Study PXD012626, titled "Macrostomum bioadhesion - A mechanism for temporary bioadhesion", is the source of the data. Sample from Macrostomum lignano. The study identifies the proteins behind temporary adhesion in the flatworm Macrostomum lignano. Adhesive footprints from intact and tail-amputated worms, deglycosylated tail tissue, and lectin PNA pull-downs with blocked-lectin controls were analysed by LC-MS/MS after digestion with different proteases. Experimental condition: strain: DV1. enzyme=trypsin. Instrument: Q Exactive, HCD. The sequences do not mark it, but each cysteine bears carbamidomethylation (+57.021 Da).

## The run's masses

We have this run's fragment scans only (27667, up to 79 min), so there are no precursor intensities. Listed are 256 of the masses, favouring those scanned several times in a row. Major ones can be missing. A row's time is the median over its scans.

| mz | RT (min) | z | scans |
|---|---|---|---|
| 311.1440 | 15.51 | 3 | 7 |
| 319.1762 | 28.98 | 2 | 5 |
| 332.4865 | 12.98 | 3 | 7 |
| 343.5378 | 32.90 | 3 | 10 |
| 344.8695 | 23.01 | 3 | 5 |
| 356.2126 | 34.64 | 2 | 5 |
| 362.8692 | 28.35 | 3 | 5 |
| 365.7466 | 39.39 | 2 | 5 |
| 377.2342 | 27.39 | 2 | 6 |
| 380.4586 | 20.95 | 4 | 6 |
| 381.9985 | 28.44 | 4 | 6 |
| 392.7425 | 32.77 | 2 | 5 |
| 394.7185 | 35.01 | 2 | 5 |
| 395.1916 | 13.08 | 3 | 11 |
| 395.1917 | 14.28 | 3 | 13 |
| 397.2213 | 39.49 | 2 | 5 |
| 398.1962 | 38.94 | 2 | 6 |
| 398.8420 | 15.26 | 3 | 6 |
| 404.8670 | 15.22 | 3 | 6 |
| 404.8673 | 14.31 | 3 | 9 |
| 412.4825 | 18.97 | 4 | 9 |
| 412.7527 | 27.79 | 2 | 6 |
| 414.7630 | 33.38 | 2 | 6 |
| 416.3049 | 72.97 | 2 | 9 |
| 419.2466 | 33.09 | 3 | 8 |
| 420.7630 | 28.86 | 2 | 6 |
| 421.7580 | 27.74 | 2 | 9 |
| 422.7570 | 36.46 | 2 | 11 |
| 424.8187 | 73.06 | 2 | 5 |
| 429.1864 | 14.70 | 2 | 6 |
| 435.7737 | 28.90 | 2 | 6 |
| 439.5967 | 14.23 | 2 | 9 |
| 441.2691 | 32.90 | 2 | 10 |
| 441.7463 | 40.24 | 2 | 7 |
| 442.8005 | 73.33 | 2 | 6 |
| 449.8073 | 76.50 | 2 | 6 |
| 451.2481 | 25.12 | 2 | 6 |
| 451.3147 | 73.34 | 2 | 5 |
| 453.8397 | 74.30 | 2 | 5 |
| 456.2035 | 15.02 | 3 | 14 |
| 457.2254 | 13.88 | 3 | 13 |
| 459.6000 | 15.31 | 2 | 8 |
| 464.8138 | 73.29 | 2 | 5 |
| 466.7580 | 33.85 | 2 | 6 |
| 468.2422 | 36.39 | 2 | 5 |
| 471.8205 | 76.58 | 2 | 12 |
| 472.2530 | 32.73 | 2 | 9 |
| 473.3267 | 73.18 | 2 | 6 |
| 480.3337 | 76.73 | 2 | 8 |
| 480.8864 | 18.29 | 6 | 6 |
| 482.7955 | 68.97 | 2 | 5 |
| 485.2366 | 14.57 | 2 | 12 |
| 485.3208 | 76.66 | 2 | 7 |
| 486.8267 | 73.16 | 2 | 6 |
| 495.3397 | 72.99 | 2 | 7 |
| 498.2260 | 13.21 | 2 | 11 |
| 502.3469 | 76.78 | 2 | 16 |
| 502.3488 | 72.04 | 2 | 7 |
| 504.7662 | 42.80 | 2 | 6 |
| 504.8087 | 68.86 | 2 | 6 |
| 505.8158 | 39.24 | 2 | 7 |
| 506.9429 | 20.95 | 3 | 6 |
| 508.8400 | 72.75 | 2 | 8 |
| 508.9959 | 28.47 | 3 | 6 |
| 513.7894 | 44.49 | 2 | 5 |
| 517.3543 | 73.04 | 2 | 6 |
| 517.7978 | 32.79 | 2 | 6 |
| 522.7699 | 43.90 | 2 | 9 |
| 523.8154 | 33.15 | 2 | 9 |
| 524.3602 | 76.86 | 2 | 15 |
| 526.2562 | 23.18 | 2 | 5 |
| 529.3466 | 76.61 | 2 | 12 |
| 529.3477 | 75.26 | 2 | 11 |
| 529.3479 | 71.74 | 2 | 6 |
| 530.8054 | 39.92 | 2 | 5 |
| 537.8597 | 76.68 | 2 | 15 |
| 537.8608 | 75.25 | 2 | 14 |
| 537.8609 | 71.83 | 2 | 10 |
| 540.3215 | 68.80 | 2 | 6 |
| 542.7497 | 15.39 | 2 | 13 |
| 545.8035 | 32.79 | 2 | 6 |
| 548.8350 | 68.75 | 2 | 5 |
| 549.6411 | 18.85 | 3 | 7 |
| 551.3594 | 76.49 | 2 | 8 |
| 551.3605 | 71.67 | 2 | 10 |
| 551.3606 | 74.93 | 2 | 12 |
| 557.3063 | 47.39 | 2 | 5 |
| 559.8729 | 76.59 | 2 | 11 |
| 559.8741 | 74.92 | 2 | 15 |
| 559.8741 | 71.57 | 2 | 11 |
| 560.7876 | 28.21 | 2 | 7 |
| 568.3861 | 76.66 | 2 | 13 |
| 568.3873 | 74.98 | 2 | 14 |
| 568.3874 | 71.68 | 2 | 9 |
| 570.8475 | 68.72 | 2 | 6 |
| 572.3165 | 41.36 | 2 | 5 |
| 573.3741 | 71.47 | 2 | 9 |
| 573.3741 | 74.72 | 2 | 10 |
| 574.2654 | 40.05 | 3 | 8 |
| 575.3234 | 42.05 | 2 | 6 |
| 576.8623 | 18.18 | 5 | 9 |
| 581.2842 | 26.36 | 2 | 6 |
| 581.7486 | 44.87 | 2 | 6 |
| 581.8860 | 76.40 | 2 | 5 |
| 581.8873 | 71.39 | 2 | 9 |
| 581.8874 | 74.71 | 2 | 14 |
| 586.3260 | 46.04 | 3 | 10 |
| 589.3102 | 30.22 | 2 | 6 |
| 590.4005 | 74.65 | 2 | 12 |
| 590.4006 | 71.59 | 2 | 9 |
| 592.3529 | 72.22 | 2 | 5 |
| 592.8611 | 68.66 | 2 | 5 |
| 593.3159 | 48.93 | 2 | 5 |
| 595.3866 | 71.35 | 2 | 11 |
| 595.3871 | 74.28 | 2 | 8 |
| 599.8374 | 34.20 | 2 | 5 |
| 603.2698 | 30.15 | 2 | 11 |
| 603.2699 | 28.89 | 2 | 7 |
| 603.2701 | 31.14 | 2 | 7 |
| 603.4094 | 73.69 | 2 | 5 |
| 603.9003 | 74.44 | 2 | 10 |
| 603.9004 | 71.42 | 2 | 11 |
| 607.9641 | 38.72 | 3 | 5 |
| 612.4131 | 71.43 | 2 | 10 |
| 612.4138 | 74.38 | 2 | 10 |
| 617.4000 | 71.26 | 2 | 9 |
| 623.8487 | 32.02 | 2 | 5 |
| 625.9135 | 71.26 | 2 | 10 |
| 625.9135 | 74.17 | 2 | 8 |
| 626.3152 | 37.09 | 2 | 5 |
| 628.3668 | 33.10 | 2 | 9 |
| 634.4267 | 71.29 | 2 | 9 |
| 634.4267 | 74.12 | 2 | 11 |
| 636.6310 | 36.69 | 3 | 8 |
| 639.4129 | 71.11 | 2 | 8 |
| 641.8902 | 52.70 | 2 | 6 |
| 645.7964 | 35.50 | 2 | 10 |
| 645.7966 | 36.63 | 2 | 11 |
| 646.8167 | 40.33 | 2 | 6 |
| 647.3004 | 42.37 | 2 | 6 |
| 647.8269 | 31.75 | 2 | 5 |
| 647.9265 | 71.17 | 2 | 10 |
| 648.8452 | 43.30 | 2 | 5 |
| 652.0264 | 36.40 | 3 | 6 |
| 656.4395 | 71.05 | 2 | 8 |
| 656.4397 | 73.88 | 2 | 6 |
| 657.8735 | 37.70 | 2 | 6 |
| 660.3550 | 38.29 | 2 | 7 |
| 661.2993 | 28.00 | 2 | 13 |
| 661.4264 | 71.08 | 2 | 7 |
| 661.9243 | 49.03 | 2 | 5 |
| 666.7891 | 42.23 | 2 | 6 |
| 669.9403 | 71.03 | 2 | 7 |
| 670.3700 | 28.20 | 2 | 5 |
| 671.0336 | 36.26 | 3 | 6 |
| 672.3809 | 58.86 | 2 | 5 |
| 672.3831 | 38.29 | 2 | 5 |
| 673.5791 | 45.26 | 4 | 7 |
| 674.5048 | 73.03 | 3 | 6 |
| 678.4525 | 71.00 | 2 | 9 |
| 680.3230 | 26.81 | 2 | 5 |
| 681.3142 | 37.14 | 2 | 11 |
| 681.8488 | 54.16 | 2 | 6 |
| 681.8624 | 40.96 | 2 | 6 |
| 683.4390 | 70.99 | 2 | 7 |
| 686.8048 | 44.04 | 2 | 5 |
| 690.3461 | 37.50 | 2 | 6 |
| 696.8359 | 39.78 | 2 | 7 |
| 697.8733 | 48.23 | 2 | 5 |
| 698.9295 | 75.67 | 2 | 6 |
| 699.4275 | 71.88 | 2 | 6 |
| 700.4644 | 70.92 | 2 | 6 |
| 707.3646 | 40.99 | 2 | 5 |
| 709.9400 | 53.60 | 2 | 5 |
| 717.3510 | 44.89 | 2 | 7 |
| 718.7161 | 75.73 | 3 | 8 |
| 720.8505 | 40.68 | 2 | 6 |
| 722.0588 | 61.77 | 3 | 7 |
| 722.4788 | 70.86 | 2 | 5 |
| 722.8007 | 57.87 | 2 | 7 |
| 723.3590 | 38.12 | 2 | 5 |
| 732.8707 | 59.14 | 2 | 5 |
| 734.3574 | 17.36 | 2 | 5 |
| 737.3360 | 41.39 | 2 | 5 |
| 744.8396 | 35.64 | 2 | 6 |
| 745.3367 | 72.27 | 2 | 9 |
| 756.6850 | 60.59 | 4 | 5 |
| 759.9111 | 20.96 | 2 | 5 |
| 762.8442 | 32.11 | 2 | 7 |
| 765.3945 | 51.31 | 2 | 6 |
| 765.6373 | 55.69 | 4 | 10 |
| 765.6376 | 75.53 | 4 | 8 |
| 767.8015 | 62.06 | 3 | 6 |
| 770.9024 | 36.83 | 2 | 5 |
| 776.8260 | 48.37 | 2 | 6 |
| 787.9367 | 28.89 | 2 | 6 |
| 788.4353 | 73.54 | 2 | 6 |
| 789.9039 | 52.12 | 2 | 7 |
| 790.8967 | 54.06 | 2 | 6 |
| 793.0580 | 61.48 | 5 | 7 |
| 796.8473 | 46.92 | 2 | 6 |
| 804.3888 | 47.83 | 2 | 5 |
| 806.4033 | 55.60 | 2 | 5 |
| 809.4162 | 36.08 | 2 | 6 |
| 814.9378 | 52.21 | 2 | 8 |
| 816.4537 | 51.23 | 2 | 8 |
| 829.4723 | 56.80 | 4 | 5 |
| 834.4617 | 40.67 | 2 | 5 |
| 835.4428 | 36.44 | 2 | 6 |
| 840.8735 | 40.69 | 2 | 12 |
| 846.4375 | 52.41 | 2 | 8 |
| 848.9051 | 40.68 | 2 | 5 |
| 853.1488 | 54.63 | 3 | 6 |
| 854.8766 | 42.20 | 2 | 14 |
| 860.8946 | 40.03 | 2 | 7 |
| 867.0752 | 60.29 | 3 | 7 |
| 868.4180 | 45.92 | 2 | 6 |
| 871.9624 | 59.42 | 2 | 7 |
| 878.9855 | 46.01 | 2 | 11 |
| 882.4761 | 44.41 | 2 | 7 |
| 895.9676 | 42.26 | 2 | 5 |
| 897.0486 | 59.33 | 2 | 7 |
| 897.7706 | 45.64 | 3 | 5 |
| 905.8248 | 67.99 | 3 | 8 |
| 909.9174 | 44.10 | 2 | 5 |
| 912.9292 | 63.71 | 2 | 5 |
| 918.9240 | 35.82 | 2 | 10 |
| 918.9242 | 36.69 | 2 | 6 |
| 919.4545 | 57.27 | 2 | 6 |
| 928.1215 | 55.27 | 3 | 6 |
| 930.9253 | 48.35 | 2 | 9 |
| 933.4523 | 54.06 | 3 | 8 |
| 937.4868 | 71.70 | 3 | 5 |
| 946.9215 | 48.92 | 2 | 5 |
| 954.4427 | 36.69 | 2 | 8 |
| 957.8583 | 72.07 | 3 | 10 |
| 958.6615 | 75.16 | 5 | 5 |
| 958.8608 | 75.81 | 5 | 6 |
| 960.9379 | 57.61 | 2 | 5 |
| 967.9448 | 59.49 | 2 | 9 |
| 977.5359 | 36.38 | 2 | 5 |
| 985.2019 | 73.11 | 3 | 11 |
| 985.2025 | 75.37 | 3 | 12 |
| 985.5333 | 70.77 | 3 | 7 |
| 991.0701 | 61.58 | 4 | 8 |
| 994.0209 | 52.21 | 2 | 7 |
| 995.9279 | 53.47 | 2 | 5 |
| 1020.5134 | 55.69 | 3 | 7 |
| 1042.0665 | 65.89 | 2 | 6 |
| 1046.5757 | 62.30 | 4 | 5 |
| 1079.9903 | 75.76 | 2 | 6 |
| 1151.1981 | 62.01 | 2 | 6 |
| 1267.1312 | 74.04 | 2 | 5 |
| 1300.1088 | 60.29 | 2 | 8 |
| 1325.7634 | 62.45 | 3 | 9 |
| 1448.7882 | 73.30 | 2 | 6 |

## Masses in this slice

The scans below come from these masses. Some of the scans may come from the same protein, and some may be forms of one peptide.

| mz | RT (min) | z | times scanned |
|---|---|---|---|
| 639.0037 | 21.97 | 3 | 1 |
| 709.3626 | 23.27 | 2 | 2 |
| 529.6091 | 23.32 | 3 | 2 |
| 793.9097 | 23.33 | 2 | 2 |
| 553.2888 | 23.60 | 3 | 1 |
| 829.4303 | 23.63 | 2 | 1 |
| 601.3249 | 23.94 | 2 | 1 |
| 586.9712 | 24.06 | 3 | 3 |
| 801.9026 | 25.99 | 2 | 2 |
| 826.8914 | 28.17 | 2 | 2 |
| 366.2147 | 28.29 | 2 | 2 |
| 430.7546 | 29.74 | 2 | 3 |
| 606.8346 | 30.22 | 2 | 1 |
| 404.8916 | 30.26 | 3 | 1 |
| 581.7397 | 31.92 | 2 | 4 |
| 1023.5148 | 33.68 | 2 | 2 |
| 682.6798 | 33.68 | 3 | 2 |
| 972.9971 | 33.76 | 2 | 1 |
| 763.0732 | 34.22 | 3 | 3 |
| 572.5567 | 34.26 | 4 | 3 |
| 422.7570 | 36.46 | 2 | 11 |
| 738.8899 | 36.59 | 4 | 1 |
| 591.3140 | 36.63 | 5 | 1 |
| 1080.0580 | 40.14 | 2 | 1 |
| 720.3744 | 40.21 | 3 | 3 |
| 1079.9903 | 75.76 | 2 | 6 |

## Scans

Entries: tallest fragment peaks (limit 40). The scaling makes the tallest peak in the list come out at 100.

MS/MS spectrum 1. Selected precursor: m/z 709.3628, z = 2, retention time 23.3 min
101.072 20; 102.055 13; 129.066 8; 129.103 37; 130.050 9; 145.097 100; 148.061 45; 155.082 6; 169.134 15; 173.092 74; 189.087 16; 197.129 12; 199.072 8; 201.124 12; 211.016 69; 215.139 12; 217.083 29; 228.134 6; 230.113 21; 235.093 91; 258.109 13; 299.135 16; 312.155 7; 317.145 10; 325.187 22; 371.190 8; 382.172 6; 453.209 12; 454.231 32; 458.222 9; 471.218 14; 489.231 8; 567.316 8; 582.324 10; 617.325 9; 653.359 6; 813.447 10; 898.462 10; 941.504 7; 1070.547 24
Peptide call: TAGSTAKPVQEISE - almost certain, 99%
From: FABP domain-containing protein (A0A1I8IW94)
Marked peaks: imm(Q) = 101.072 | imm(E) = 102.055 | internal AG = 129.066 | y1-H2O = 130.050 | a2 = 145.097 | y1 = 148.061 | b2-H2O = 155.082 | internal PV-CO = 169.134 | b2 = 173.092 | internal ST = 189.087 | internal PV = 197.129 | internal IS = 201.124 | y2-H2O = 217.083 | internal VQ = 228.134 | b3 = 230.113 | y2 = 235.093 | internal QE = 258.109 | b4-H2O = 299.135 | b4 = 317.145 | internal PVQ = 325.187 | internal QEI = 371.190 | internal PVQE = 454.231 | internal QEIS = 458.222 | b6-H2O = 471.218 | b6 = 489.231 | internal PVQEI = 567.316 | b7 = 617.325 | b9 = 813.447 | b10 = 941.504 | b11 = 1070.547

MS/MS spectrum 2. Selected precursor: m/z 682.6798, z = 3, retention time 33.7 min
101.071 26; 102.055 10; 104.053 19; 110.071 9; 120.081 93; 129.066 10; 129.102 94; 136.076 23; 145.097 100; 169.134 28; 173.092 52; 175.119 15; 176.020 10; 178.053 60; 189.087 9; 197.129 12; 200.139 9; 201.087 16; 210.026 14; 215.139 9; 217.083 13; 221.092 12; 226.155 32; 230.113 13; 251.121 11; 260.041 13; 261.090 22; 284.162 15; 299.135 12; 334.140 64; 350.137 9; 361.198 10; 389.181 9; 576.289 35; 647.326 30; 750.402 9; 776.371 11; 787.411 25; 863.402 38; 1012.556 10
Compared with scan 1, this peptide measures about 628.31 Da heavier. The peaks in common include scan 1's b2 and b3. Moved by the same mass: that scan's y1 to 776.371 (y7 here), y2 to 863.402 (y8 here).
Peptide call: TAGSTAKPVQEISEAGGRWT - highly likely, 90%
From: FABP domain-containing protein (A0A1I8IW94)
Marked peaks: imm(Q) = 101.071 | y1-H2O = 102.055 | a2 = 145.097 | b2 = 173.092 | b3 = 230.113 | b4-H2O = 299.135 | y5 = 576.289 | y6 = 647.326 | y7 = 776.371 | y8 = 863.402

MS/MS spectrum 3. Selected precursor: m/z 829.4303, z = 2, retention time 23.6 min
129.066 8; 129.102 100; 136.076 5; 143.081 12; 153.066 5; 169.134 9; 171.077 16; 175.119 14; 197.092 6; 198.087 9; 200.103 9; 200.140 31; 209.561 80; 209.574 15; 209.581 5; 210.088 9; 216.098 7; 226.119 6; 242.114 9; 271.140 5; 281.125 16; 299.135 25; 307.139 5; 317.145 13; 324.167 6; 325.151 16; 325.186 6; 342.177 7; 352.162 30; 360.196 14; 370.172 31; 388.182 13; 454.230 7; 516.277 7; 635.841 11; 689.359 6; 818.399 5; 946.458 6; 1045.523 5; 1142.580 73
Peptide call: AGSTAKPVQEISEAGGR - almost certain, 99%
From: FABP domain-containing protein (A0A1I8IW94)
Marked peaks: b2 = 129.066 | y1 = 175.119 | b3-H2O = 198.087 | b3 = 216.098 | b4-H2O = 299.135 | b4 = 317.145 | internal PVQ = 325.186 | y4 = 360.196 | b5-H2O = 370.172 | b5 = 388.182 | internal PVQE = 454.230 | b6 = 516.277 | y12^2+ = 635.841 | y7 = 689.359 | y8 = 818.399 | y9 = 946.458 | y10 = 1045.523 | y11 = 1142.580

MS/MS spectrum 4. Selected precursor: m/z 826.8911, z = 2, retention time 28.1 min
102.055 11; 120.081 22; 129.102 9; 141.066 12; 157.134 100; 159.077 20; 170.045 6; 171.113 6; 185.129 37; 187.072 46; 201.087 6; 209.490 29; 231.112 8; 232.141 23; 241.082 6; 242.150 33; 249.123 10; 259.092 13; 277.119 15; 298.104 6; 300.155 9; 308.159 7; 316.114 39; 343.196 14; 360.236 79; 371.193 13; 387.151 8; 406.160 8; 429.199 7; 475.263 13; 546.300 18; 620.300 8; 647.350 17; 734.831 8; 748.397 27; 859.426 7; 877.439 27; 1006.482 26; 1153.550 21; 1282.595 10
Peptide call: ALGEEFEETTADGRK - almost certain, 99%
From: FABP domain-containing protein (A0A1I8IW94)
Marked peaks: imm(E) = 102.055 | imm(F) = 120.081 | y1-H2O = 129.102 | a2 = 157.134 | internal GE-CO = 159.077 | internal LG = 171.113 | b2 = 185.129 | internal GE = 187.072 | internal EE-H2O = 241.082 | b3 = 242.150 | internal EF-CO = 249.123 | internal EE = 259.092 | internal EF = 277.119 | internal GEE-H2O = 298.104 | internal LGE = 300.155 | internal GEE = 316.114 | a4 = 343.196 | y3 = 360.236 | b4 = 371.193 | internal EEF = 406.160 | internal LGEE = 429.199 | y4 = 475.263 | y5 = 546.300 | y6 = 647.350 | y13^2+ = 734.831 | y7 = 748.397 | y8-H2O = 859.426 | y8 = 877.439 | y9 = 1006.482 | y10 = 1153.550 | y11 = 1282.595

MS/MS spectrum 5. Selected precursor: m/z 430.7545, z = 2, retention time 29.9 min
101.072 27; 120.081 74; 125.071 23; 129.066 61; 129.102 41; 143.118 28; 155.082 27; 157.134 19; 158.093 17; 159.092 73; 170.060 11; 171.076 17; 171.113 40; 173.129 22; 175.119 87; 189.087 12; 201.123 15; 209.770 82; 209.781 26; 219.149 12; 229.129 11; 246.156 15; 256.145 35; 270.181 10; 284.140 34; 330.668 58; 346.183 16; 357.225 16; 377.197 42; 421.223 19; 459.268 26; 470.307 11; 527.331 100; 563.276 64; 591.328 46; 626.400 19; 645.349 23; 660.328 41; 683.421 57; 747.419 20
Peptide call: LGVGLVM[Oxidation]R - almost certain, 99%
From: FABP domain-containing protein (A0A1I8IW94)
Marked peaks: a2 = 143.118 | y1-NH3 = 158.093 | b2 = 171.113 | y1 = 175.119 | b3 = 270.181 | y3-CH4SO = 357.225 | y3 = 421.223 | y4-CH4SO = 470.307 | y5-CH4SO = 527.331 | y5 = 591.328 | y6-CH4SO = 626.400 | y7-CH4SO = 683.421 | y7 = 747.419

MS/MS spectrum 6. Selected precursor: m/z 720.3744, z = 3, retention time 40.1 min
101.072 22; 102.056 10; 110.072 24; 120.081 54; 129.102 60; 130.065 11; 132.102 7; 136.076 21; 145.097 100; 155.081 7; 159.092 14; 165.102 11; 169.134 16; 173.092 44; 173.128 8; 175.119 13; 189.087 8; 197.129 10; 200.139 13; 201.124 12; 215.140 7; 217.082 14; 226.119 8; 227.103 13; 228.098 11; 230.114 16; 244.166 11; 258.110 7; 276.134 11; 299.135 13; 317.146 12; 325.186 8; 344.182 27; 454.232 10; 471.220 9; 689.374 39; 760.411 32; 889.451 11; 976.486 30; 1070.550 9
Against scan 2, the neutral mass is about 113.08 Da heavier. Recurring here: that scan's b2 and b3. Moved by the same mass: scan 2's y5 to 689.374 (y6 here), y6 to 760.411 (y7 here), y7 to 889.451 (y8 here), y8 to 976.486 (y9 here).
Peptide call: TAGSTAKPVQEISEAGGRWTI - highly likely, 90%
From: FABP domain-containing protein (A0A1I8IW94)
Marked peaks: imm(Q) = 101.072 | imm(E) = 102.056 | y1 = 132.102 | a2 = 145.097 | b2-H2O = 155.081 | imm(W) = 159.092 | internal PV-CO = 169.134 | b2 = 173.092 | internal IS-CO = 173.128 | internal ST = 189.087 | internal PV = 197.129 | internal AK = 200.139 | internal IS = 201.124 | y2-H2O = 215.140 | internal SE = 217.082 | b3 = 230.114 | internal QE = 258.110 | b4-H2O = 299.135 | b4 = 317.146 | internal PVQ = 325.186 | internal PVQE = 454.232 | b6-H2O = 471.220 | y6 = 689.374 | y7 = 760.411 | y8 = 889.451 | y9 = 976.486 | b11 = 1070.550

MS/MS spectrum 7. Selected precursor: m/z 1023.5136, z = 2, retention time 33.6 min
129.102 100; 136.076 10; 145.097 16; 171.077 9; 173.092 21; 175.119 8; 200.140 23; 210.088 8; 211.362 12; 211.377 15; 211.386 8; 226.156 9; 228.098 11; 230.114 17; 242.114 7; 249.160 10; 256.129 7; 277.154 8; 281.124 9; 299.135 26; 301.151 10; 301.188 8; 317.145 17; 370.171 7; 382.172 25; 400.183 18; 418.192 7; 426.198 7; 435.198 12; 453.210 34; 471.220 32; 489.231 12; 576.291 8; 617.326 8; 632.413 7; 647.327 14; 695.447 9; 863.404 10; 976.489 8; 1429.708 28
The same neutral mass as scan 2, at another charge and at about the same time. The peaks in common include that scan's b2, b3, y5, y6 and y8.
Peptide call: TAGSTAKPVQEISEAGGRWT - almost certain, 99%
From: FABP domain-containing protein (A0A1I8IW94)
Marked peaks: a2 = 145.097 | b2 = 173.092 | b3 = 230.114 | b4-H2O = 299.135 | internal TAK = 301.188 | b4 = 317.145 | b5-H2O = 400.183 | b5 = 418.192 | b6-H2O = 471.220 | b6 = 489.231 | y5 = 576.291 | b7 = 617.326 | y6 = 647.327 | y8 = 863.404 | y9 = 976.489 | y13 = 1429.708

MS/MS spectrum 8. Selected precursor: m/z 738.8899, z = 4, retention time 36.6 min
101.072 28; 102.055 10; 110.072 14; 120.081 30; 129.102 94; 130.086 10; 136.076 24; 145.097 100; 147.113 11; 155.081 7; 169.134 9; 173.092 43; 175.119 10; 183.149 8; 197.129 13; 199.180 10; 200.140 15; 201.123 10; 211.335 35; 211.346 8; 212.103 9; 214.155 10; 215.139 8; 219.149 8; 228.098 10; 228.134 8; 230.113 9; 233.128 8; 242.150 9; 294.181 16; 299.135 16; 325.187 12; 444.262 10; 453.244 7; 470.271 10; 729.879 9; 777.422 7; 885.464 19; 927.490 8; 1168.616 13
Peptide call: TAGSTAKPVQEISEAGGRWTIKTTSTFK - highly likely, 90%
From: FABP domain-containing protein (A0A1I8IW94)
Marked peaks: imm(Q) = 101.072 | imm(E) = 102.055 | imm(F) = 120.081 | y1-H2O = 129.102 | y1-NH3 = 130.086 | a2 = 145.097 | y1 = 147.113 | b2-H2O = 155.081 | internal PV-CO = 169.134 | b2 = 173.092 | internal PV = 197.129 | internal AK = 200.140 | internal IS = 201.123 | b3-H2O = 212.103 | internal TI = 215.139 | internal VQ = 228.134 | b3 = 230.113 | y2 = 294.181 | b4-H2O = 299.135 | internal PVQ = 325.187 | y14^2+ = 777.422 | y16^2+ = 885.464 | y26^3+ = 927.490 | y21^2+ = 1168.616

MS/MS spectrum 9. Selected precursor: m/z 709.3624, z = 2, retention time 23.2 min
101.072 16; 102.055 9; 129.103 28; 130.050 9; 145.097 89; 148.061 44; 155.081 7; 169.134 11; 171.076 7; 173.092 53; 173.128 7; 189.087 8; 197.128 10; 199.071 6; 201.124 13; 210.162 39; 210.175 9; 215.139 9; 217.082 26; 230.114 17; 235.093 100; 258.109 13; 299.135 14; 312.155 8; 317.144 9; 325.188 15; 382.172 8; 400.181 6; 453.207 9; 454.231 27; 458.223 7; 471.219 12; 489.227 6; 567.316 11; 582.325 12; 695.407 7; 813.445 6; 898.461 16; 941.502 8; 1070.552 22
The same precursor as scan 1 and at about the same time. Recurring here: scan 1's b3, b4, b6, b9, b10, b11, y1 and y2.
Peptide call: TAGSTAKPVQEISE - almost certain, 99%
From: FABP domain-containing protein (A0A1I8IW94)
Marked peaks: imm(Q) = 101.072 | imm(E) = 102.055 | y1-H2O = 130.050 | a2 = 145.097 | y1 = 148.061 | b2-H2O = 155.081 | internal PV-CO = 169.134 | internal ST-H2O = 171.076 | b2 = 173.092 | internal IS-CO = 173.128 | internal ST = 189.087 | internal PV = 197.128 | internal IS = 201.124 | y2-H2O = 217.082 | b3 = 230.114 | y2 = 235.093 | internal QE = 258.109 | b4-H2O = 299.135 | b4 = 317.144 | internal PVQ = 325.188 | b5-H2O = 400.181 | internal PVQE = 454.231 | internal QEIS = 458.223 | b6-H2O = 471.219 | b6 = 489.227 | internal PVQEI = 567.316 | b9 = 813.445 | b10 = 941.502 | b11 = 1070.552

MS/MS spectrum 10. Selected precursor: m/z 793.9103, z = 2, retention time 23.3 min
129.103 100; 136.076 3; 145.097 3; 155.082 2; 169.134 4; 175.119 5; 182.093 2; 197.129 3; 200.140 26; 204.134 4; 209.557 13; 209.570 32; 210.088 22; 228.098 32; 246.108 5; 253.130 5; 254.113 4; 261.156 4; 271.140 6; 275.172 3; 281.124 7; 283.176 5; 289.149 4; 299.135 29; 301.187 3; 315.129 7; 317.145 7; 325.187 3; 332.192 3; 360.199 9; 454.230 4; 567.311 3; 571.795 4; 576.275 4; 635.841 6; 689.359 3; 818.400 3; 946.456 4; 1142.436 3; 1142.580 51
Compared with scan 3, the neutral mass is about 71.04 Da lighter. Recurring here: scan 3's y1, y4, y7, y8, y9, y11 and y12^2+. Moved by the same mass: scan 3's b4 to 246.108 (b3 here), b5 to 317.145 (b4 here).
Peptide call: GSTAKPVQEISEAGGR - almost certain, 99%
From: FABP domain-containing protein (A0A1I8IW94)
Marked peaks: y1 = 175.119 | b3-H2O = 228.098 | b3 = 246.108 | internal TAK-H2O = 283.176 | a4 = 289.149 | b4-H2O = 299.135 | internal TAK = 301.187 | internal EAGG = 315.129 | b4 = 317.145 | internal PVQ = 325.187 | y4 = 360.199 | internal PVQE = 454.230 | internal PVQEI = 567.311 | y11^2+ = 571.795 | y6 = 576.275 | y12^2+ = 635.841 | y7 = 689.359 | y8 = 818.400 | y9 = 946.456 | y11 = 1142.580

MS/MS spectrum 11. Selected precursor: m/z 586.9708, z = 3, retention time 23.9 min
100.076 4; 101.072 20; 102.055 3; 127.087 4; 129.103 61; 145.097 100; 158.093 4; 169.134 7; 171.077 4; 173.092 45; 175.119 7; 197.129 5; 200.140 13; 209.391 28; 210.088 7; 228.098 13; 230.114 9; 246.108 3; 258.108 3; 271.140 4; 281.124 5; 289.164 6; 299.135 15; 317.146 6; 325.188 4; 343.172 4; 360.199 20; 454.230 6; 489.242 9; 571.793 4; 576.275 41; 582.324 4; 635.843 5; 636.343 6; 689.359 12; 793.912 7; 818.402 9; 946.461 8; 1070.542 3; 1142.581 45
Against scan 3, the neutral mass is about 101.04 Da heavier. Shared peaks include that scan's y1, y4, y7, y8, y9 and y11. Moved by the same mass: scan 3's b2 to 230.114 (b3 here), b3 to 317.146 (b4 here).
Peptide call: TAGSTAKPVQEISEAGGR - almost certain, 99%
From: FABP domain-containing protein (A0A1I8IW94)
Marked peaks: imm(Q) = 101.072 | imm(E) = 102.055 | a2 = 145.097 | y1-NH3 = 158.093 | internal PV-CO = 169.134 | b2 = 173.092 | y1 = 175.119 | internal PV = 197.129 | internal AK = 200.140 | internal GST-H2O = 228.098 | b3 = 230.114 | internal GST = 246.108 | internal QE = 258.108 | y3 = 289.164 | b4-H2O = 299.135 | b4 = 317.146 | internal PVQ = 325.188 | y4-NH3 = 343.172 | y4 = 360.199 | internal PVQE = 454.230 | y5 = 489.242 | y11^2+ = 571.793 | y6 = 576.275 | b13^2+ = 635.843 | b13^2+ M+1 = 636.343 | y7 = 689.359 | y16^2+ = 793.912 | y8 = 818.402 | y9 = 946.461 | b11 = 1070.542 | y11 = 1142.581

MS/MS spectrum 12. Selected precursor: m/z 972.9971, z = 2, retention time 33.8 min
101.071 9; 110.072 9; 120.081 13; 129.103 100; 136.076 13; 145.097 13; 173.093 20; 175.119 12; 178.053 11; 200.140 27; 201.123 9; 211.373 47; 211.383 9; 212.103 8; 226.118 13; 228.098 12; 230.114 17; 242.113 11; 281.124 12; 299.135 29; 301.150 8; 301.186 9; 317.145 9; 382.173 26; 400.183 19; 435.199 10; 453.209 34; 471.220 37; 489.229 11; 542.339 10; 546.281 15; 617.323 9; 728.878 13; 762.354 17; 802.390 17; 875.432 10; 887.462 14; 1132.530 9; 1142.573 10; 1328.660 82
Relative to scan 7, this peptide measures about 101.03 Da lighter. Shared peaks include scan 7's b2, b3, b4, b6 and b7. Shifted by that mass: that scan's y6 to 546.281 (y5 here), y8 to 762.354 (y7 here), y13 to 1328.660 (y12 here).
Peptide call: TAGSTAKPVQEISEAGGRW - almost certain, 99%
From: FABP domain-containing protein (A0A1I8IW94)
Marked peaks: imm(Q) = 101.071 | a2 = 145.097 | b2 = 173.093 | internal AK = 200.140 | internal IS = 201.123 | b3-H2O = 212.103 | b3 = 230.114 | b4-H2O = 299.135 | internal TAK = 301.186 | b4 = 317.145 | b5-H2O = 400.183 | b6-H2O = 471.220 | b6 = 489.229 | y5 = 546.281 | b7 = 617.323 | y13^2+ = 728.878 | y7 = 762.354 | y8 = 875.432 | y10 = 1132.530 | y12 = 1328.660

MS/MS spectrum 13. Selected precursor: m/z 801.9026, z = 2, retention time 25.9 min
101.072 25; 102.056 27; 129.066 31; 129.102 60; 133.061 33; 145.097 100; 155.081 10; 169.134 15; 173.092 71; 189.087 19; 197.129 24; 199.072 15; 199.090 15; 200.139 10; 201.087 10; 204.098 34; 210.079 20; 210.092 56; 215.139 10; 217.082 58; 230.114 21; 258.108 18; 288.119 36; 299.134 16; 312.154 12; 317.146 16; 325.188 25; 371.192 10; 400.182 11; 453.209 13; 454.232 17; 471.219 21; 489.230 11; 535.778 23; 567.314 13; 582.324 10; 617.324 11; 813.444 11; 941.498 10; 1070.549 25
Against scan 11, this peptide measures about 156.10 Da lighter. Recurring here: that scan's b2, b3, b4 and b11. Moved by the same mass: that scan's y3 to 133.061 (y2 here), y4 to 204.098 (y3 here).
Peptide call: TAGSTAKPVQEISEAGG - almost certain, 99%
From: FABP domain-containing protein (A0A1I8IW94)
Marked peaks: imm(Q) = 101.072 | imm(E) = 102.056 | internal AG = 129.066 | y2 = 133.061 | a2 = 145.097 | b2-H2O = 155.081 | internal PV-CO = 169.134 | b2 = 173.092 | internal ST = 189.087 | internal PV = 197.129 | internal SE-H2O = 199.072 | internal AK = 200.139 | internal EA = 201.087 | y3 = 204.098 | internal SE = 217.082 | b3 = 230.114 | internal QE = 258.108 | internal SEA = 288.119 | b4-H2O = 299.134 | b4 = 317.146 | internal PVQ = 325.188 | internal QEI = 371.192 | b5-H2O = 400.182 | internal PVQE = 454.232 | b6-H2O = 471.219 | b6 = 489.230 | b11^2+ = 535.778 | internal PVQEI = 567.314 | b7 = 617.324 | b9 = 813.444 | b10 = 941.498 | b11 = 1070.549

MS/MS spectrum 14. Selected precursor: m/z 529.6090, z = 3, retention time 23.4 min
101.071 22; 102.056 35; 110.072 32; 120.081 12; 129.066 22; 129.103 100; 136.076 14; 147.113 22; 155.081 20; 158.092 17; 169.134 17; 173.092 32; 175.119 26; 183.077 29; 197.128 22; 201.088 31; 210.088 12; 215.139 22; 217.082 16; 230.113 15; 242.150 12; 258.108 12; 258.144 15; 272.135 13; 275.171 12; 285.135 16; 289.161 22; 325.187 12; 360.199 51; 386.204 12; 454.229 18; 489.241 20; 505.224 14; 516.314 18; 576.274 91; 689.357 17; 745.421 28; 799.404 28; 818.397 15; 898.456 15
Same neutral mass as scan 10, in a different charge state and at about the same time. Recurring here: that scan's y1, y4, y6, y7 and y8.
Peptide call: GSTAKPVQEISEAGGR - highly likely, 90%
From: FABP domain-containing protein (A0A1I8IW94)
Marked peaks: imm(Q) = 101.071 | imm(E) = 102.056 | y1-NH3 = 158.092 | y1 = 175.119 | internal EAG = 258.108 | y3-NH3 = 272.135 | y3 = 289.161 | internal PVQ = 325.187 | y4 = 360.199 | internal PVQE = 454.229 | y5 = 489.241 | y6 = 576.274 | y7 = 689.357 | y8 = 818.397 | b9 = 898.456

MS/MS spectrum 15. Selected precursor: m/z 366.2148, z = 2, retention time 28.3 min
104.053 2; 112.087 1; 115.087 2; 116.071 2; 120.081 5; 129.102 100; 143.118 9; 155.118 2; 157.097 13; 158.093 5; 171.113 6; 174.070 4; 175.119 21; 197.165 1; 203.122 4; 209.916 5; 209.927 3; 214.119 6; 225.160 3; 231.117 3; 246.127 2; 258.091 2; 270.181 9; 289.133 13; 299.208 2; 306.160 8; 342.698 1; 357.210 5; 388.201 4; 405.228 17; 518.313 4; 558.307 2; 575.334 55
Peptide call: GVGLVMR - almost certain, 99%
From: FABP domain-containing protein (A0A1I8IW94)
Marked peaks: imm(M) = 104.053 | imm(R-NH3) = 112.087 | a2 = 129.102 | internal GL-CO = 143.118 | b2 = 157.097 | y1-NH3 = 158.093 | internal GL = 171.113 | y1 = 175.119 | internal VM-CO = 203.122 | b3 = 214.119 | internal VM = 231.117 | internal VGL = 270.181 | y2-NH3 = 289.133 | y2 = 306.160 | precursor-H2O^2+ = 357.210 | y3-NH3 = 388.201 | y3 = 405.228 | y4 = 518.313 | y5-NH3 = 558.307 | y5 = 575.334

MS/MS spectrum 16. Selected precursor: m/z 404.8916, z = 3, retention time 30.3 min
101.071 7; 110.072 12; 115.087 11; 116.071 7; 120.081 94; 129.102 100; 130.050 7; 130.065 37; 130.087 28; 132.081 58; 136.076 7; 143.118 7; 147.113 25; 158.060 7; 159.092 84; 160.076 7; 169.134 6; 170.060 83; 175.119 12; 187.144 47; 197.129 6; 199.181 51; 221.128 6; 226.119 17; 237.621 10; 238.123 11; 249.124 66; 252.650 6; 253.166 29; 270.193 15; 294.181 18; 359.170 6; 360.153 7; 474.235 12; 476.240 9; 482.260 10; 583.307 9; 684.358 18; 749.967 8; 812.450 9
Peptide call: WTIKTTSTFK - almost certain, 99%
From: FABP domain-containing protein (A0A1I8IW94)
Marked peaks: imm(F) = 120.081 | y1-H2O = 129.102 | y1-NH3 = 130.087 | y1 = 147.113 | imm(W) = 159.092 | y2 = 294.181 | y4 = 482.260 | y5 = 583.307 | y6 = 684.358 | y7 = 812.450

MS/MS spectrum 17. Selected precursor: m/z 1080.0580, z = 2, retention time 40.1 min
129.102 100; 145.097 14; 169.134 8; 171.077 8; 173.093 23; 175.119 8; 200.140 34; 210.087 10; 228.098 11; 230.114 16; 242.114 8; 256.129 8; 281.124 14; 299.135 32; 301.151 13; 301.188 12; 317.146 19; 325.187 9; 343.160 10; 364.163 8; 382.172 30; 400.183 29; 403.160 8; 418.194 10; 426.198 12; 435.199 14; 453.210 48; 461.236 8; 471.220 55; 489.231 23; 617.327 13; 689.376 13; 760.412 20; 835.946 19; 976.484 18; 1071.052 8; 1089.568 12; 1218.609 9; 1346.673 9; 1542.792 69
The same neutral mass as scan 6, at another charge and at about the same time. The peaks in common include that scan's b2, b3, b4, y6, y7 and y9.
Peptide call: TAGSTAKPVQEISEAGGRWTI - almost certain, 99%
From: FABP domain-containing protein (A0A1I8IW94)
Marked peaks: a2 = 145.097 | b2 = 173.093 | internal AK = 200.140 | b3 = 230.114 | b4-H2O = 299.135 | internal TAK = 301.188 | b4 = 317.146 | internal PVQ = 325.187 | b5-H2O = 400.183 | b5 = 418.194 | a6 = 461.236 | b6-H2O = 471.220 | b6 = 489.231 | b7 = 617.327 | y6 = 689.376 | y7 = 760.412 | y15^2+ = 835.946 | y9 = 976.484 | precursor-H2O^2+ = 1071.052 | y10 = 1089.568 | y11 = 1218.609 | y12 = 1346.673 | y14 = 1542.792

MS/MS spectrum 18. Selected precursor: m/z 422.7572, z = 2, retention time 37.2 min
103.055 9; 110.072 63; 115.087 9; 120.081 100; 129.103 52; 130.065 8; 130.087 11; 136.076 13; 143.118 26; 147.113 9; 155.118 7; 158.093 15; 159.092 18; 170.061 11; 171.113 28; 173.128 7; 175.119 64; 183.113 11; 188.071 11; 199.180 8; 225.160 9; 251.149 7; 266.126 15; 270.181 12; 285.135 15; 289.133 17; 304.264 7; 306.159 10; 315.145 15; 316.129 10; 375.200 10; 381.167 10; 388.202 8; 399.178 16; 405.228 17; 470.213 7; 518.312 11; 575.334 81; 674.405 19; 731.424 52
Against scan 5, the neutral mass is about 15.99 Da lighter. The peaks in common include scan 5's b2, b3 and y1. Moved by the same mass: scan 5's y3 to 405.228, y5 to 575.334, y7 to 731.424.
Peptide call: LGVGLVMR - almost certain, 99%
From: FABP domain-containing protein (A0A1I8IW94)
Marked peaks: a2 = 143.118 | y1-NH3 = 158.093 | b2 = 171.113 | y1 = 175.119 | y4-NH3^2+ = 251.149 | b3 = 270.181 | y2-NH3 = 289.133 | y2 = 306.159 | y3-NH3 = 388.202 | y3 = 405.228 | y4 = 518.312 | y5 = 575.334 | y6 = 674.405 | y7 = 731.424

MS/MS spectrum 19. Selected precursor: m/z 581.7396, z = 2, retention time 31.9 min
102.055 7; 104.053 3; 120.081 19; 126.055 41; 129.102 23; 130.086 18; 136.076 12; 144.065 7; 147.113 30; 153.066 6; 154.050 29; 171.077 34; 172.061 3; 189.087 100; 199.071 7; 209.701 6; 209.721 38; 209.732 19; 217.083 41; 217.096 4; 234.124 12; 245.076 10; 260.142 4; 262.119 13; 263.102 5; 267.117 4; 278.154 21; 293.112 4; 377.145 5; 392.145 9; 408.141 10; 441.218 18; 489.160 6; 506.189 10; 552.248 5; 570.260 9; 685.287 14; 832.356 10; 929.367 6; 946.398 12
Peptide call: SENFDEYMK - almost certain, 99%
From: FABP domain-containing protein (A0A1I8IW94)
Marked peaks: imm(E) = 102.055 | imm(M) = 104.053 | imm(F) = 120.081 | y1-H2O = 129.102 | y1-NH3 = 130.086 | imm(Y) = 136.076 | y1 = 147.113 | a2 = 189.087 | b2-H2O = 199.071 | b2 = 217.083 | internal NF-CO = 234.124 | internal DE = 245.076 | y2-H2O = 260.142 | internal NF = 262.119 | internal FD = 263.102 | y2 = 278.154 | internal EY = 293.112 | internal NFD = 377.145 | internal FDE = 392.145 | internal DEY = 408.141 | y3 = 441.218 | internal ENFD = 506.189 | y4-H2O = 552.248 | y4 = 570.260 | y5 = 685.287 | y6 = 832.356 | y7-NH3 = 929.367 | y7 = 946.398

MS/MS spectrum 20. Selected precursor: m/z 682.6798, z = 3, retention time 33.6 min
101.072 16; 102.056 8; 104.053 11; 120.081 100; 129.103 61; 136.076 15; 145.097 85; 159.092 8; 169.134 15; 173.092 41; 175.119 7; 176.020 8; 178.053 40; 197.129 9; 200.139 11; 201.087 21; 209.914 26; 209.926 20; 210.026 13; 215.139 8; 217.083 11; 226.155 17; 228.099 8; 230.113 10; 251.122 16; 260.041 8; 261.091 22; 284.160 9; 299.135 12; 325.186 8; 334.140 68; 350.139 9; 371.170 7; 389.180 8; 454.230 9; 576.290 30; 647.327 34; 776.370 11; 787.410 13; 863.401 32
The same precursor as scan 2 and at about the same time. Recurring here: that scan's b2, b3, y5, y6, y7 and y8.
Peptide call: TAGSTAKPVQEISEAGGRWT - highly likely, 90%
From: FABP domain-containing protein (A0A1I8IW94)
Marked peaks: imm(Q) = 101.072 | y1-H2O = 102.056 | a2 = 145.097 | imm(W) = 159.092 | b2 = 173.092 | b3 = 230.113 | b4-H2O = 299.135 | internal PVQ = 325.186 | internal PVQE = 454.230 | y5 = 576.290 | y6 = 647.327 | y7 = 776.370 | y8 = 863.401

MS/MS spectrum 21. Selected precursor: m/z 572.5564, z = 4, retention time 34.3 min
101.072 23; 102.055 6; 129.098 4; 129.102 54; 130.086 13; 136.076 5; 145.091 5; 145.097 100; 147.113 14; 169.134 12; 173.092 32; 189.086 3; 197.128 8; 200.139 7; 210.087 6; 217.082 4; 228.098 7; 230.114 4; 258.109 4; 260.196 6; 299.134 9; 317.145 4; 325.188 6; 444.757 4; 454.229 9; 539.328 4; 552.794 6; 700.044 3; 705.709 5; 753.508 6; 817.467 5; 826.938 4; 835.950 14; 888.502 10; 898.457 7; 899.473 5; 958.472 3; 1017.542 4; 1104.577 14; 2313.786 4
Compared with scan 17, the neutral mass is about 128.10 Da heavier. Shared peaks include that scan's b2, b3 and b4. Moved by the same mass: scan 17's y6 to 817.467 (y7 here), y7 to 888.502 (y8 here), y9 to 1104.577 (y10 here).
Peptide call: TAGSTAKPVQEISEAGGRWTIK - highly likely, 90%
From: FABP domain-containing protein (A0A1I8IW94)
Marked peaks: imm(Q) = 101.072 | imm(E) = 102.055 | y1-H2O = 129.102 | y1-NH3 = 130.086 | a2 = 145.097 | y1 = 147.113 | internal PV-CO = 169.134 | b2 = 173.092 | internal ST = 189.086 | internal PV = 197.128 | internal AK = 200.139 | internal SE = 217.082 | b3 = 230.114 | internal QE = 258.109 | y2 = 260.196 | b4-H2O = 299.134 | b4 = 317.145 | internal PVQ = 325.188 | y8^2+ = 444.757 | internal PVQE = 454.229 | y10^2+ = 552.794 | y20^3+ = 705.709 | y7 = 817.467 | y15-H2O^2+ = 826.938 | y15^2+ = 835.950 | y8 = 888.502 | y9 = 1017.542 | y10 = 1104.577

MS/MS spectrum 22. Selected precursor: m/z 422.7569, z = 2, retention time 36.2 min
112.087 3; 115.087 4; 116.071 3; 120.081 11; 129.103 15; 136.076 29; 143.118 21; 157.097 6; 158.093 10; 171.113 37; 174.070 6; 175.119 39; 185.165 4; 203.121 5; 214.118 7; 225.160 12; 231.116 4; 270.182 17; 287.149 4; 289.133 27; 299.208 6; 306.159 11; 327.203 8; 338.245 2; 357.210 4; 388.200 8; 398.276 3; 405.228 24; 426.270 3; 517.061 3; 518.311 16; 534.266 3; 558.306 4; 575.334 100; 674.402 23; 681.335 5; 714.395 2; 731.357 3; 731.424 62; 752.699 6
Same precursor as scan 18. Recurring here: that scan's b3, y1, y2, y3, y4, y5, y6 and y7.
Peptide call: LGVGLVMR - almost certain, 99%
From: FABP domain-containing protein (A0A1I8IW94)
Marked peaks: imm(R-NH3) = 112.087 | internal GV-CO = 129.103 | a2 = 143.118 | internal GV = 157.097 | y1-NH3 = 158.093 | b2 = 171.113 | y1 = 175.119 | internal VM-CO = 203.121 | internal GVG = 214.118 | internal VM = 231.116 | b3 = 270.182 | y2-NH3 = 289.133 | a4 = 299.208 | y2 = 306.159 | b4 = 327.203 | y3-NH3 = 388.200 | y3 = 405.228 | y4 = 518.311 | y5-NH3 = 558.306 | y5 = 575.334 | y6 = 674.402 | y7-NH3 = 714.395 | y7 = 731.424

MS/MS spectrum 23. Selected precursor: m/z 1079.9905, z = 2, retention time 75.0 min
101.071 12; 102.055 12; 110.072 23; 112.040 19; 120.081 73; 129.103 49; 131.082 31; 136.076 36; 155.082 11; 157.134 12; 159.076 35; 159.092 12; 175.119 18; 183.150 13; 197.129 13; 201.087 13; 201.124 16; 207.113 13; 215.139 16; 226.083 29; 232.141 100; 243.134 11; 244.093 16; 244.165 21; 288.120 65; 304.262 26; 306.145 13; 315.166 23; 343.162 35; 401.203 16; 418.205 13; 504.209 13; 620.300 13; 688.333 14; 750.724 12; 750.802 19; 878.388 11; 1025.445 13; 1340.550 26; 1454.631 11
Peptide call: SAEISFALGEEFEETTADGR - almost certain, 99%
From: FABP domain-containing protein (A0A1I8IW94)
Marked peaks: imm(E) = 102.055 | imm(F) = 120.081 | a2 = 131.082 | b2 = 159.076 | y1 = 175.119 | internal AE = 201.087 | internal IS = 201.124 | internal EI-CO = 215.139 | y2 = 232.141 | internal EI = 243.134 | internal ADG = 244.093 | b3 = 288.120 | internal SFA = 306.145 | b4 = 401.203 | y4 = 418.205 | y6 = 620.300 | b7-H2O = 688.333 | y8 = 878.388 | y9 = 1025.445 | y12 = 1340.550

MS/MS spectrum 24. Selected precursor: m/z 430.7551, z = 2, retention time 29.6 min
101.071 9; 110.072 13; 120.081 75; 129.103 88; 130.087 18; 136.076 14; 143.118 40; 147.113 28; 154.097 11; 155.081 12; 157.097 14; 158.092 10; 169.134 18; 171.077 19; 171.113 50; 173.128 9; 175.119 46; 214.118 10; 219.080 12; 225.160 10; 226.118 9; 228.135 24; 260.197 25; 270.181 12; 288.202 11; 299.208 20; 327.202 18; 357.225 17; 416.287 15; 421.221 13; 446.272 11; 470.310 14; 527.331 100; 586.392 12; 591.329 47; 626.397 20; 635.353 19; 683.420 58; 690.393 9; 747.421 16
The same precursor as scan 5 and at about the same time. Shared peaks include that scan's b2, b3, y1, y3, y5 and y7.
Peptide call: LGVGLVM[Oxidation]R - almost certain, 99%
From: FABP domain-containing protein (A0A1I8IW94)
Marked peaks: a2 = 143.118 | y1-NH3 = 158.092 | b2 = 171.113 | y1 = 175.119 | internal GVG = 214.118 | b3 = 270.181 | a4 = 299.208 | b4 = 327.202 | y3-CH4SO = 357.225 | y3 = 421.221 | y4-CH4SO = 470.310 | y5-CH4SO = 527.331 | y5 = 591.329 | y6-CH4SO = 626.397 | y7-CH4SO = 683.420 | y6 = 690.393 | y7 = 747.421

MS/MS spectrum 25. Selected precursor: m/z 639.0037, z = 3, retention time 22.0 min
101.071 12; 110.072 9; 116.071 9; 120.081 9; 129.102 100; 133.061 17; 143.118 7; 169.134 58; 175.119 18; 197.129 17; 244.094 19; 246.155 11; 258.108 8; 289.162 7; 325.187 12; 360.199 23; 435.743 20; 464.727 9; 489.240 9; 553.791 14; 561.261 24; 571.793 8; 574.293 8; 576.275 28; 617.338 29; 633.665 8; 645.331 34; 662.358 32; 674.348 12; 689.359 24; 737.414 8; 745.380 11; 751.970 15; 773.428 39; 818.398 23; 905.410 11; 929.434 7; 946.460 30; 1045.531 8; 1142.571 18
Compared with scan 11, this peptide measures about 156.10 Da heavier. Shared peaks include scan 11's y4, y5, y6, y7, y8, y9, y11 and y11^2+.
Peptide call: RTAGSTAKPVQEISEAGGR - almost certain, 99%
From: FABP domain-containing protein (A0A1I8IW94)
Marked peaks: imm(Q) = 101.071 | internal PV-CO = 169.134 | y1 = 175.119 | internal PV = 197.129 | internal QE = 258.108 | y3 = 289.162 | internal PVQ = 325.187 | y4 = 360.199 | b9^2+ = 435.743 | y9-H2O^2+ = 464.727 | y5 = 489.240 | y11^2+ = 571.793 | b6 = 574.293 | y6 = 576.275 | a7 = 617.338 | b7 = 645.331 | y13-H2O^2+ = 662.358 | y7 = 689.359 | b8 = 773.428 | y8 = 818.398 | y9-NH3 = 929.434 | y9 = 946.460 | y10 = 1045.531 | y11 = 1142.571

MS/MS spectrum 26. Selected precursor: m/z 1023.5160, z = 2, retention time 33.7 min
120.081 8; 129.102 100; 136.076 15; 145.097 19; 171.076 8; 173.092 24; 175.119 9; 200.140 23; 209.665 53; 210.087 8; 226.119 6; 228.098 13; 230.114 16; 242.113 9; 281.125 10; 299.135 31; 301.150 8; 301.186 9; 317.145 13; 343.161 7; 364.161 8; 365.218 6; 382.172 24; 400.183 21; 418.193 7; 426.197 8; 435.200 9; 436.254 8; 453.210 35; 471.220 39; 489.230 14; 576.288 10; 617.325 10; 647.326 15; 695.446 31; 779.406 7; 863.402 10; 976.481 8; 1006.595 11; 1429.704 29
The same neutral mass as scan 2, in a different charge state and at about the same time. Shared peaks include that scan's b2, b3, y5, y6 and y8.
Peptide call: TAGSTAKPVQEISEAGGRWT - almost certain, 99%
From: FABP domain-containing protein (A0A1I8IW94)
Marked peaks: a2 = 145.097 | b2 = 173.092 | b3 = 230.114 | b4-H2O = 299.135 | internal TAK = 301.186 | b4 = 317.145 | b5-H2O = 400.183 | b5 = 418.193 | b6-H2O = 471.220 | b6 = 489.230 | y5 = 576.288 | b7 = 617.325 | y6 = 647.326 | y14^2+ = 779.406 | y8 = 863.402 | y9 = 976.481 | y13 = 1429.704

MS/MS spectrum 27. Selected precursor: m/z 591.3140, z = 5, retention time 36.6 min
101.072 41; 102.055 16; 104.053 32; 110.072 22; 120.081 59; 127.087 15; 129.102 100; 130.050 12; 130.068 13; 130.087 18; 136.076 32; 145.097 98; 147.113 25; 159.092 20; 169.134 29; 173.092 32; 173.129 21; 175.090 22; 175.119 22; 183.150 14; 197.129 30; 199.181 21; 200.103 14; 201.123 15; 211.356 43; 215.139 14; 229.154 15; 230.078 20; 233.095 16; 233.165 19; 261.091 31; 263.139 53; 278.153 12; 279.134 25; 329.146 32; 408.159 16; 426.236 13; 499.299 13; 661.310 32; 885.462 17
Same neutral mass as scan 8, at another charge and at about the same time. The peaks in common include that scan's b2, y1 and y16^2+.
Peptide call: TAGSTAKPVQEISEAGGRWTIKTTSTFK - about even, 60%
From: FABP domain-containing protein (A0A1I8IW94), if the peptide is right
Marked peaks: imm(Q) = 101.072 | imm(E) = 102.055 | imm(F) = 120.081 | y1-H2O = 129.102 | y1-NH3 = 130.087 | a2 = 145.097 | y1 = 147.113 | imm(W) = 159.092 | b2 = 173.092 | y16^2+ = 885.462

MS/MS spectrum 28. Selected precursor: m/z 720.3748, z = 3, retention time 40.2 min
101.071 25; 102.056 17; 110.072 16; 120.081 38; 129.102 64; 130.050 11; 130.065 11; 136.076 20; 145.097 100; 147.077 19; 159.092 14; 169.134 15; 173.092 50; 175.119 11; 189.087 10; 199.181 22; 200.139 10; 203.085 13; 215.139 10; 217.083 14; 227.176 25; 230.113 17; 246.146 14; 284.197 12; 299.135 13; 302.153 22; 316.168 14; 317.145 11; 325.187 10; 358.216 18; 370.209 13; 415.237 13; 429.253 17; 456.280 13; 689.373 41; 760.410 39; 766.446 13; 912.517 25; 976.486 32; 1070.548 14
The same neutral mass as scan 17, in a different charge state and at about the same time. The peaks in common include that scan's b2, b3, b4, y6, y7 and y9.
Peptide call: TAGSTAKPVQEISEAGGRWTI - highly likely, 90%
From: FABP domain-containing protein (A0A1I8IW94)
Marked peaks: imm(Q) = 101.071 | imm(E) = 102.056 | a2 = 145.097 | imm(W) = 159.092 | b2 = 173.092 | y2-H2O = 215.139 | b3 = 230.113 | b4-H2O = 299.135 | b4 = 317.145 | internal PVQ = 325.187 | y6 = 689.373 | y7 = 760.410 | y9 = 976.486 | b11 = 1070.548

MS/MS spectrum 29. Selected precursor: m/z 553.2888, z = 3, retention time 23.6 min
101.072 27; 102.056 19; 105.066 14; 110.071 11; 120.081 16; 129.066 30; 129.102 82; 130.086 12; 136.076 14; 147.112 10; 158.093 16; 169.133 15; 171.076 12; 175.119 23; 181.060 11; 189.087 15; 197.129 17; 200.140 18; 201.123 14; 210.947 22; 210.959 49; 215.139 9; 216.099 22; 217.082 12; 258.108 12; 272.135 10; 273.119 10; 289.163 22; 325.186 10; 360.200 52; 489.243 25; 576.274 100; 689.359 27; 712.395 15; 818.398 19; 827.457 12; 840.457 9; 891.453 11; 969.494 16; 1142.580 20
Same neutral mass as scan 3, at another charge and at about the same time. Shared peaks include that scan's b2, b3, y1, y4, y7, y8 and y11.
Peptide call: AGSTAKPVQEISEAGGR - almost certain, 99%
From: FABP domain-containing protein (A0A1I8IW94)
Marked peaks: a2 = 101.072 | imm(E) = 102.056 | b2 = 129.066 | y1-NH3 = 158.093 | internal PV-CO = 169.133 | internal ST-H2O = 171.076 | y1 = 175.119 | internal ST = 189.087 | internal PV = 197.129 | internal AK = 200.140 | internal IS = 201.123 | b3 = 216.099 | internal SE = 217.082 | internal QE = 258.108 | y3-NH3 = 272.135 | y3 = 289.163 | internal PVQ = 325.186 | y4 = 360.200 | y5 = 489.243 | y6 = 576.274 | y7 = 689.359 | b8 = 712.395 | y8 = 818.398 | b9 = 840.457 | b10 = 969.494 | y11 = 1142.580

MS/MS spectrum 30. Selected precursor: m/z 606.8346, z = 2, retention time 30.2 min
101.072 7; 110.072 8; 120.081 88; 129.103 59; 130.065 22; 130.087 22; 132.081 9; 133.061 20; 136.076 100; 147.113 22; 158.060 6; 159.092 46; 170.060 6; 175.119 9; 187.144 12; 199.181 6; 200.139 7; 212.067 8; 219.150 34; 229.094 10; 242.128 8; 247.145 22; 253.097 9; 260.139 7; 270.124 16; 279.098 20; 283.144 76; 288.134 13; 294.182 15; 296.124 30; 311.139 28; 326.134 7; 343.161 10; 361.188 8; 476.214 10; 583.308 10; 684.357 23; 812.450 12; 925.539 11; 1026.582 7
The same neutral mass as scan 16, at another charge and at about the same time. The peaks in common include that scan's y1, y2, y5, y6 and y7.
Peptide call: WTIKTTSTFK - almost certain, 99%
From: FABP domain-containing protein (A0A1I8IW94)
Marked peaks: imm(F) = 120.081 | y1-H2O = 129.103 | y1-NH3 = 130.087 | y1 = 147.113 | imm(W) = 159.092 | a2 = 260.139 | b2-H2O = 270.124 | b2 = 288.134 | y2 = 294.182 | y5 = 583.308 | y6 = 684.357 | y7 = 812.450 | y8 = 925.539 | y9 = 1026.582

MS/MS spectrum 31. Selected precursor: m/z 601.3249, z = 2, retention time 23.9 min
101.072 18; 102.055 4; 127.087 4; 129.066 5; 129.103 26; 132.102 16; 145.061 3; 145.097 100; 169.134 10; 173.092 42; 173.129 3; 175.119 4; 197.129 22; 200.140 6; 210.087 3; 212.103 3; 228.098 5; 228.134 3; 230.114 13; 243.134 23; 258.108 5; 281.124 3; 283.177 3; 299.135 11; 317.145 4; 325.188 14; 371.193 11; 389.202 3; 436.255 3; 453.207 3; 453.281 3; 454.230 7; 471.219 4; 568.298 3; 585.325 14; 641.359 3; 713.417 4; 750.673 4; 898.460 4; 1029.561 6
Relative to scan 9, the neutral mass is about 216.08 Da lighter. The peaks in common include that scan's b2, b3 and b4.
Peptide call: TAGSTAKPVQEI - almost certain, 99%
From: FABP domain-containing protein (A0A1I8IW94)
Marked peaks: imm(Q) = 101.072 | imm(E) = 102.055 | internal AG = 129.066 | y1 = 132.102 | internal GS = 145.061 | a2 = 145.097 | internal PV-CO = 169.134 | b2 = 173.092 | internal PV = 197.129 | internal AK = 200.140 | b3-H2O = 212.103 | internal VQ = 228.134 | b3 = 230.114 | y2-H2O = 243.134 | internal QE = 258.108 | b4-H2O = 299.135 | b4 = 317.145 | internal PVQ = 325.188 | y3-H2O = 371.193 | y3 = 389.202 | internal KPVQ = 453.281 | internal PVQE = 454.230 | b6-H2O = 471.219 | y5-NH3 = 568.298 | y5 = 585.325 | y6 = 713.417 | y10 = 1029.561

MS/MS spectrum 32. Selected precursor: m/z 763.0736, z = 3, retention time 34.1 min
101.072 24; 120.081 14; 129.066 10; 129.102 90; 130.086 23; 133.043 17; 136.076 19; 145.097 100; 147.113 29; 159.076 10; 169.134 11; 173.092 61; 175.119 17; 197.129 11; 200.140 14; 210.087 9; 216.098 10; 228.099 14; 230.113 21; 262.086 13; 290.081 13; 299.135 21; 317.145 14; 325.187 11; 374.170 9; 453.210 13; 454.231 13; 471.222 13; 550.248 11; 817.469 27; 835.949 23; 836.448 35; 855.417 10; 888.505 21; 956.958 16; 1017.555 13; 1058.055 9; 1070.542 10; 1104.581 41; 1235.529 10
Same neutral mass as scan 21, in a different charge state and at about the same time. The peaks in common include that scan's b3, b4, y1, y7, y8, y9, y10 and y15^2+.
Peptide call: TAGSTAKPVQEISEAGGRWTIK - highly likely, 90%
From: FABP domain-containing protein (A0A1I8IW94)
Marked peaks: imm(Q) = 101.072 | internal AG = 129.066 | y1-H2O = 129.102 | y1-NH3 = 130.086 | a2 = 145.097 | y1 = 147.113 | internal PV-CO = 169.134 | b2 = 173.092 | internal PV = 197.129 | internal AK = 200.140 | internal AGS = 216.098 | b3 = 230.113 | b4-H2O = 299.135 | b4 = 317.145 | internal PVQ = 325.187 | internal PVQE = 454.231 | b6-H2O = 471.222 | y7 = 817.469 | y15^2+ = 835.949 | y15^2+ M+1 = 836.448 | y8 = 888.505 | y9 = 1017.555 | y20^2+ = 1058.055 | b11 = 1070.542 | y10 = 1104.581

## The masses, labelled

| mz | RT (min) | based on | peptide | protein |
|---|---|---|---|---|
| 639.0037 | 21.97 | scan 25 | RTAGSTAKPVQEISEAGGR | FABP domain-containing protein (A0A1I8IW94) |
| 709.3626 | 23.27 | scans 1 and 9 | TAGSTAKPVQEISE | FABP domain-containing protein (A0A1I8IW94) |
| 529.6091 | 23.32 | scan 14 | GSTAKPVQEISEAGGR | FABP domain-containing protein (A0A1I8IW94) |
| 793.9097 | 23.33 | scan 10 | GSTAKPVQEISEAGGR | FABP domain-containing protein (A0A1I8IW94) |
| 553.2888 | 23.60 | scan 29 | AGSTAKPVQEISEAGGR | FABP domain-containing protein (A0A1I8IW94) |
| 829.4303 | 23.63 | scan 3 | AGSTAKPVQEISEAGGR | FABP domain-containing protein (A0A1I8IW94) |
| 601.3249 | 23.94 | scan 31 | TAGSTAKPVQEI | FABP domain-containing protein (A0A1I8IW94) |
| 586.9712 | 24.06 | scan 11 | TAGSTAKPVQEISEAGGR | FABP domain-containing protein (A0A1I8IW94) |
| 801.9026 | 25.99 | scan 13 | TAGSTAKPVQEISEAGG | FABP domain-containing protein (A0A1I8IW94) |
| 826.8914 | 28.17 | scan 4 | ALGEEFEETTADGRK | FABP domain-containing protein (A0A1I8IW94) |
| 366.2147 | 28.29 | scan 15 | GVGLVMR | FABP domain-containing protein (A0A1I8IW94) |
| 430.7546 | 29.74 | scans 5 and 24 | LGVGLVM[Oxidation]R | FABP domain-containing protein (A0A1I8IW94) |
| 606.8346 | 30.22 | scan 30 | WTIKTTSTFK | FABP domain-containing protein (A0A1I8IW94) |
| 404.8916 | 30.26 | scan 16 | WTIKTTSTFK | FABP domain-containing protein (A0A1I8IW94) |
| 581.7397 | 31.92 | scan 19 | SENFDEYMK | FABP domain-containing protein (A0A1I8IW94) |
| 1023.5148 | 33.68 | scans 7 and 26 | TAGSTAKPVQEISEAGGRWT | FABP domain-containing protein (A0A1I8IW94) |
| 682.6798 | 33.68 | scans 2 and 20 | TAGSTAKPVQEISEAGGRWT | FABP domain-containing protein (A0A1I8IW94) |
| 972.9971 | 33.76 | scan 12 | TAGSTAKPVQEISEAGGRW | FABP domain-containing protein (A0A1I8IW94) |
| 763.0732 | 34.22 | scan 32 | TAGSTAKPVQEISEAGGRWTIK | FABP domain-containing protein (A0A1I8IW94) |
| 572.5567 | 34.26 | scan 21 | TAGSTAKPVQEISEAGGRWTIK | FABP domain-containing protein (A0A1I8IW94) |
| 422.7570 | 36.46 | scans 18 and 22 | LGVGLVMR | FABP domain-containing protein (A0A1I8IW94) |
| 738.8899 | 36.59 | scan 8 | TAGSTAKPVQEISEAGGRWTIKTTSTFK | FABP domain-containing protein (A0A1I8IW94) |
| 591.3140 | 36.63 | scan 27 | TAGSTAKPVQEISEAGGRWTIKTTSTFK (uncertain) | FABP domain-containing protein (A0A1I8IW94), if the peptide is right |
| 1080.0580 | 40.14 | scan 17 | TAGSTAKPVQEISEAGGRWTI | FABP domain-containing protein (A0A1I8IW94) |
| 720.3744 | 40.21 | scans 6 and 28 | TAGSTAKPVQEISEAGGRWTI | FABP domain-containing protein (A0A1I8IW94) |
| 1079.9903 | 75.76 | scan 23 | SAEISFALGEEFEETTADGR | FABP domain-containing protein (A0A1I8IW94) |

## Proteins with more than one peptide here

- Scans 1, 2, 3, 4, 5, 6, 7, 8, 9, 10, 11, 12, 13, 14, 15, 16, 17, 18, 19, 20, 21, 22, 23, 24, 25, 26, 28, 29, 30, 31 and 32: 18 peptides of FABP domain-containing protein (A0A1I8IW94). These scans cover residues 204-212 and 214-270 of its 790 residues. Scan 27 may belong here too.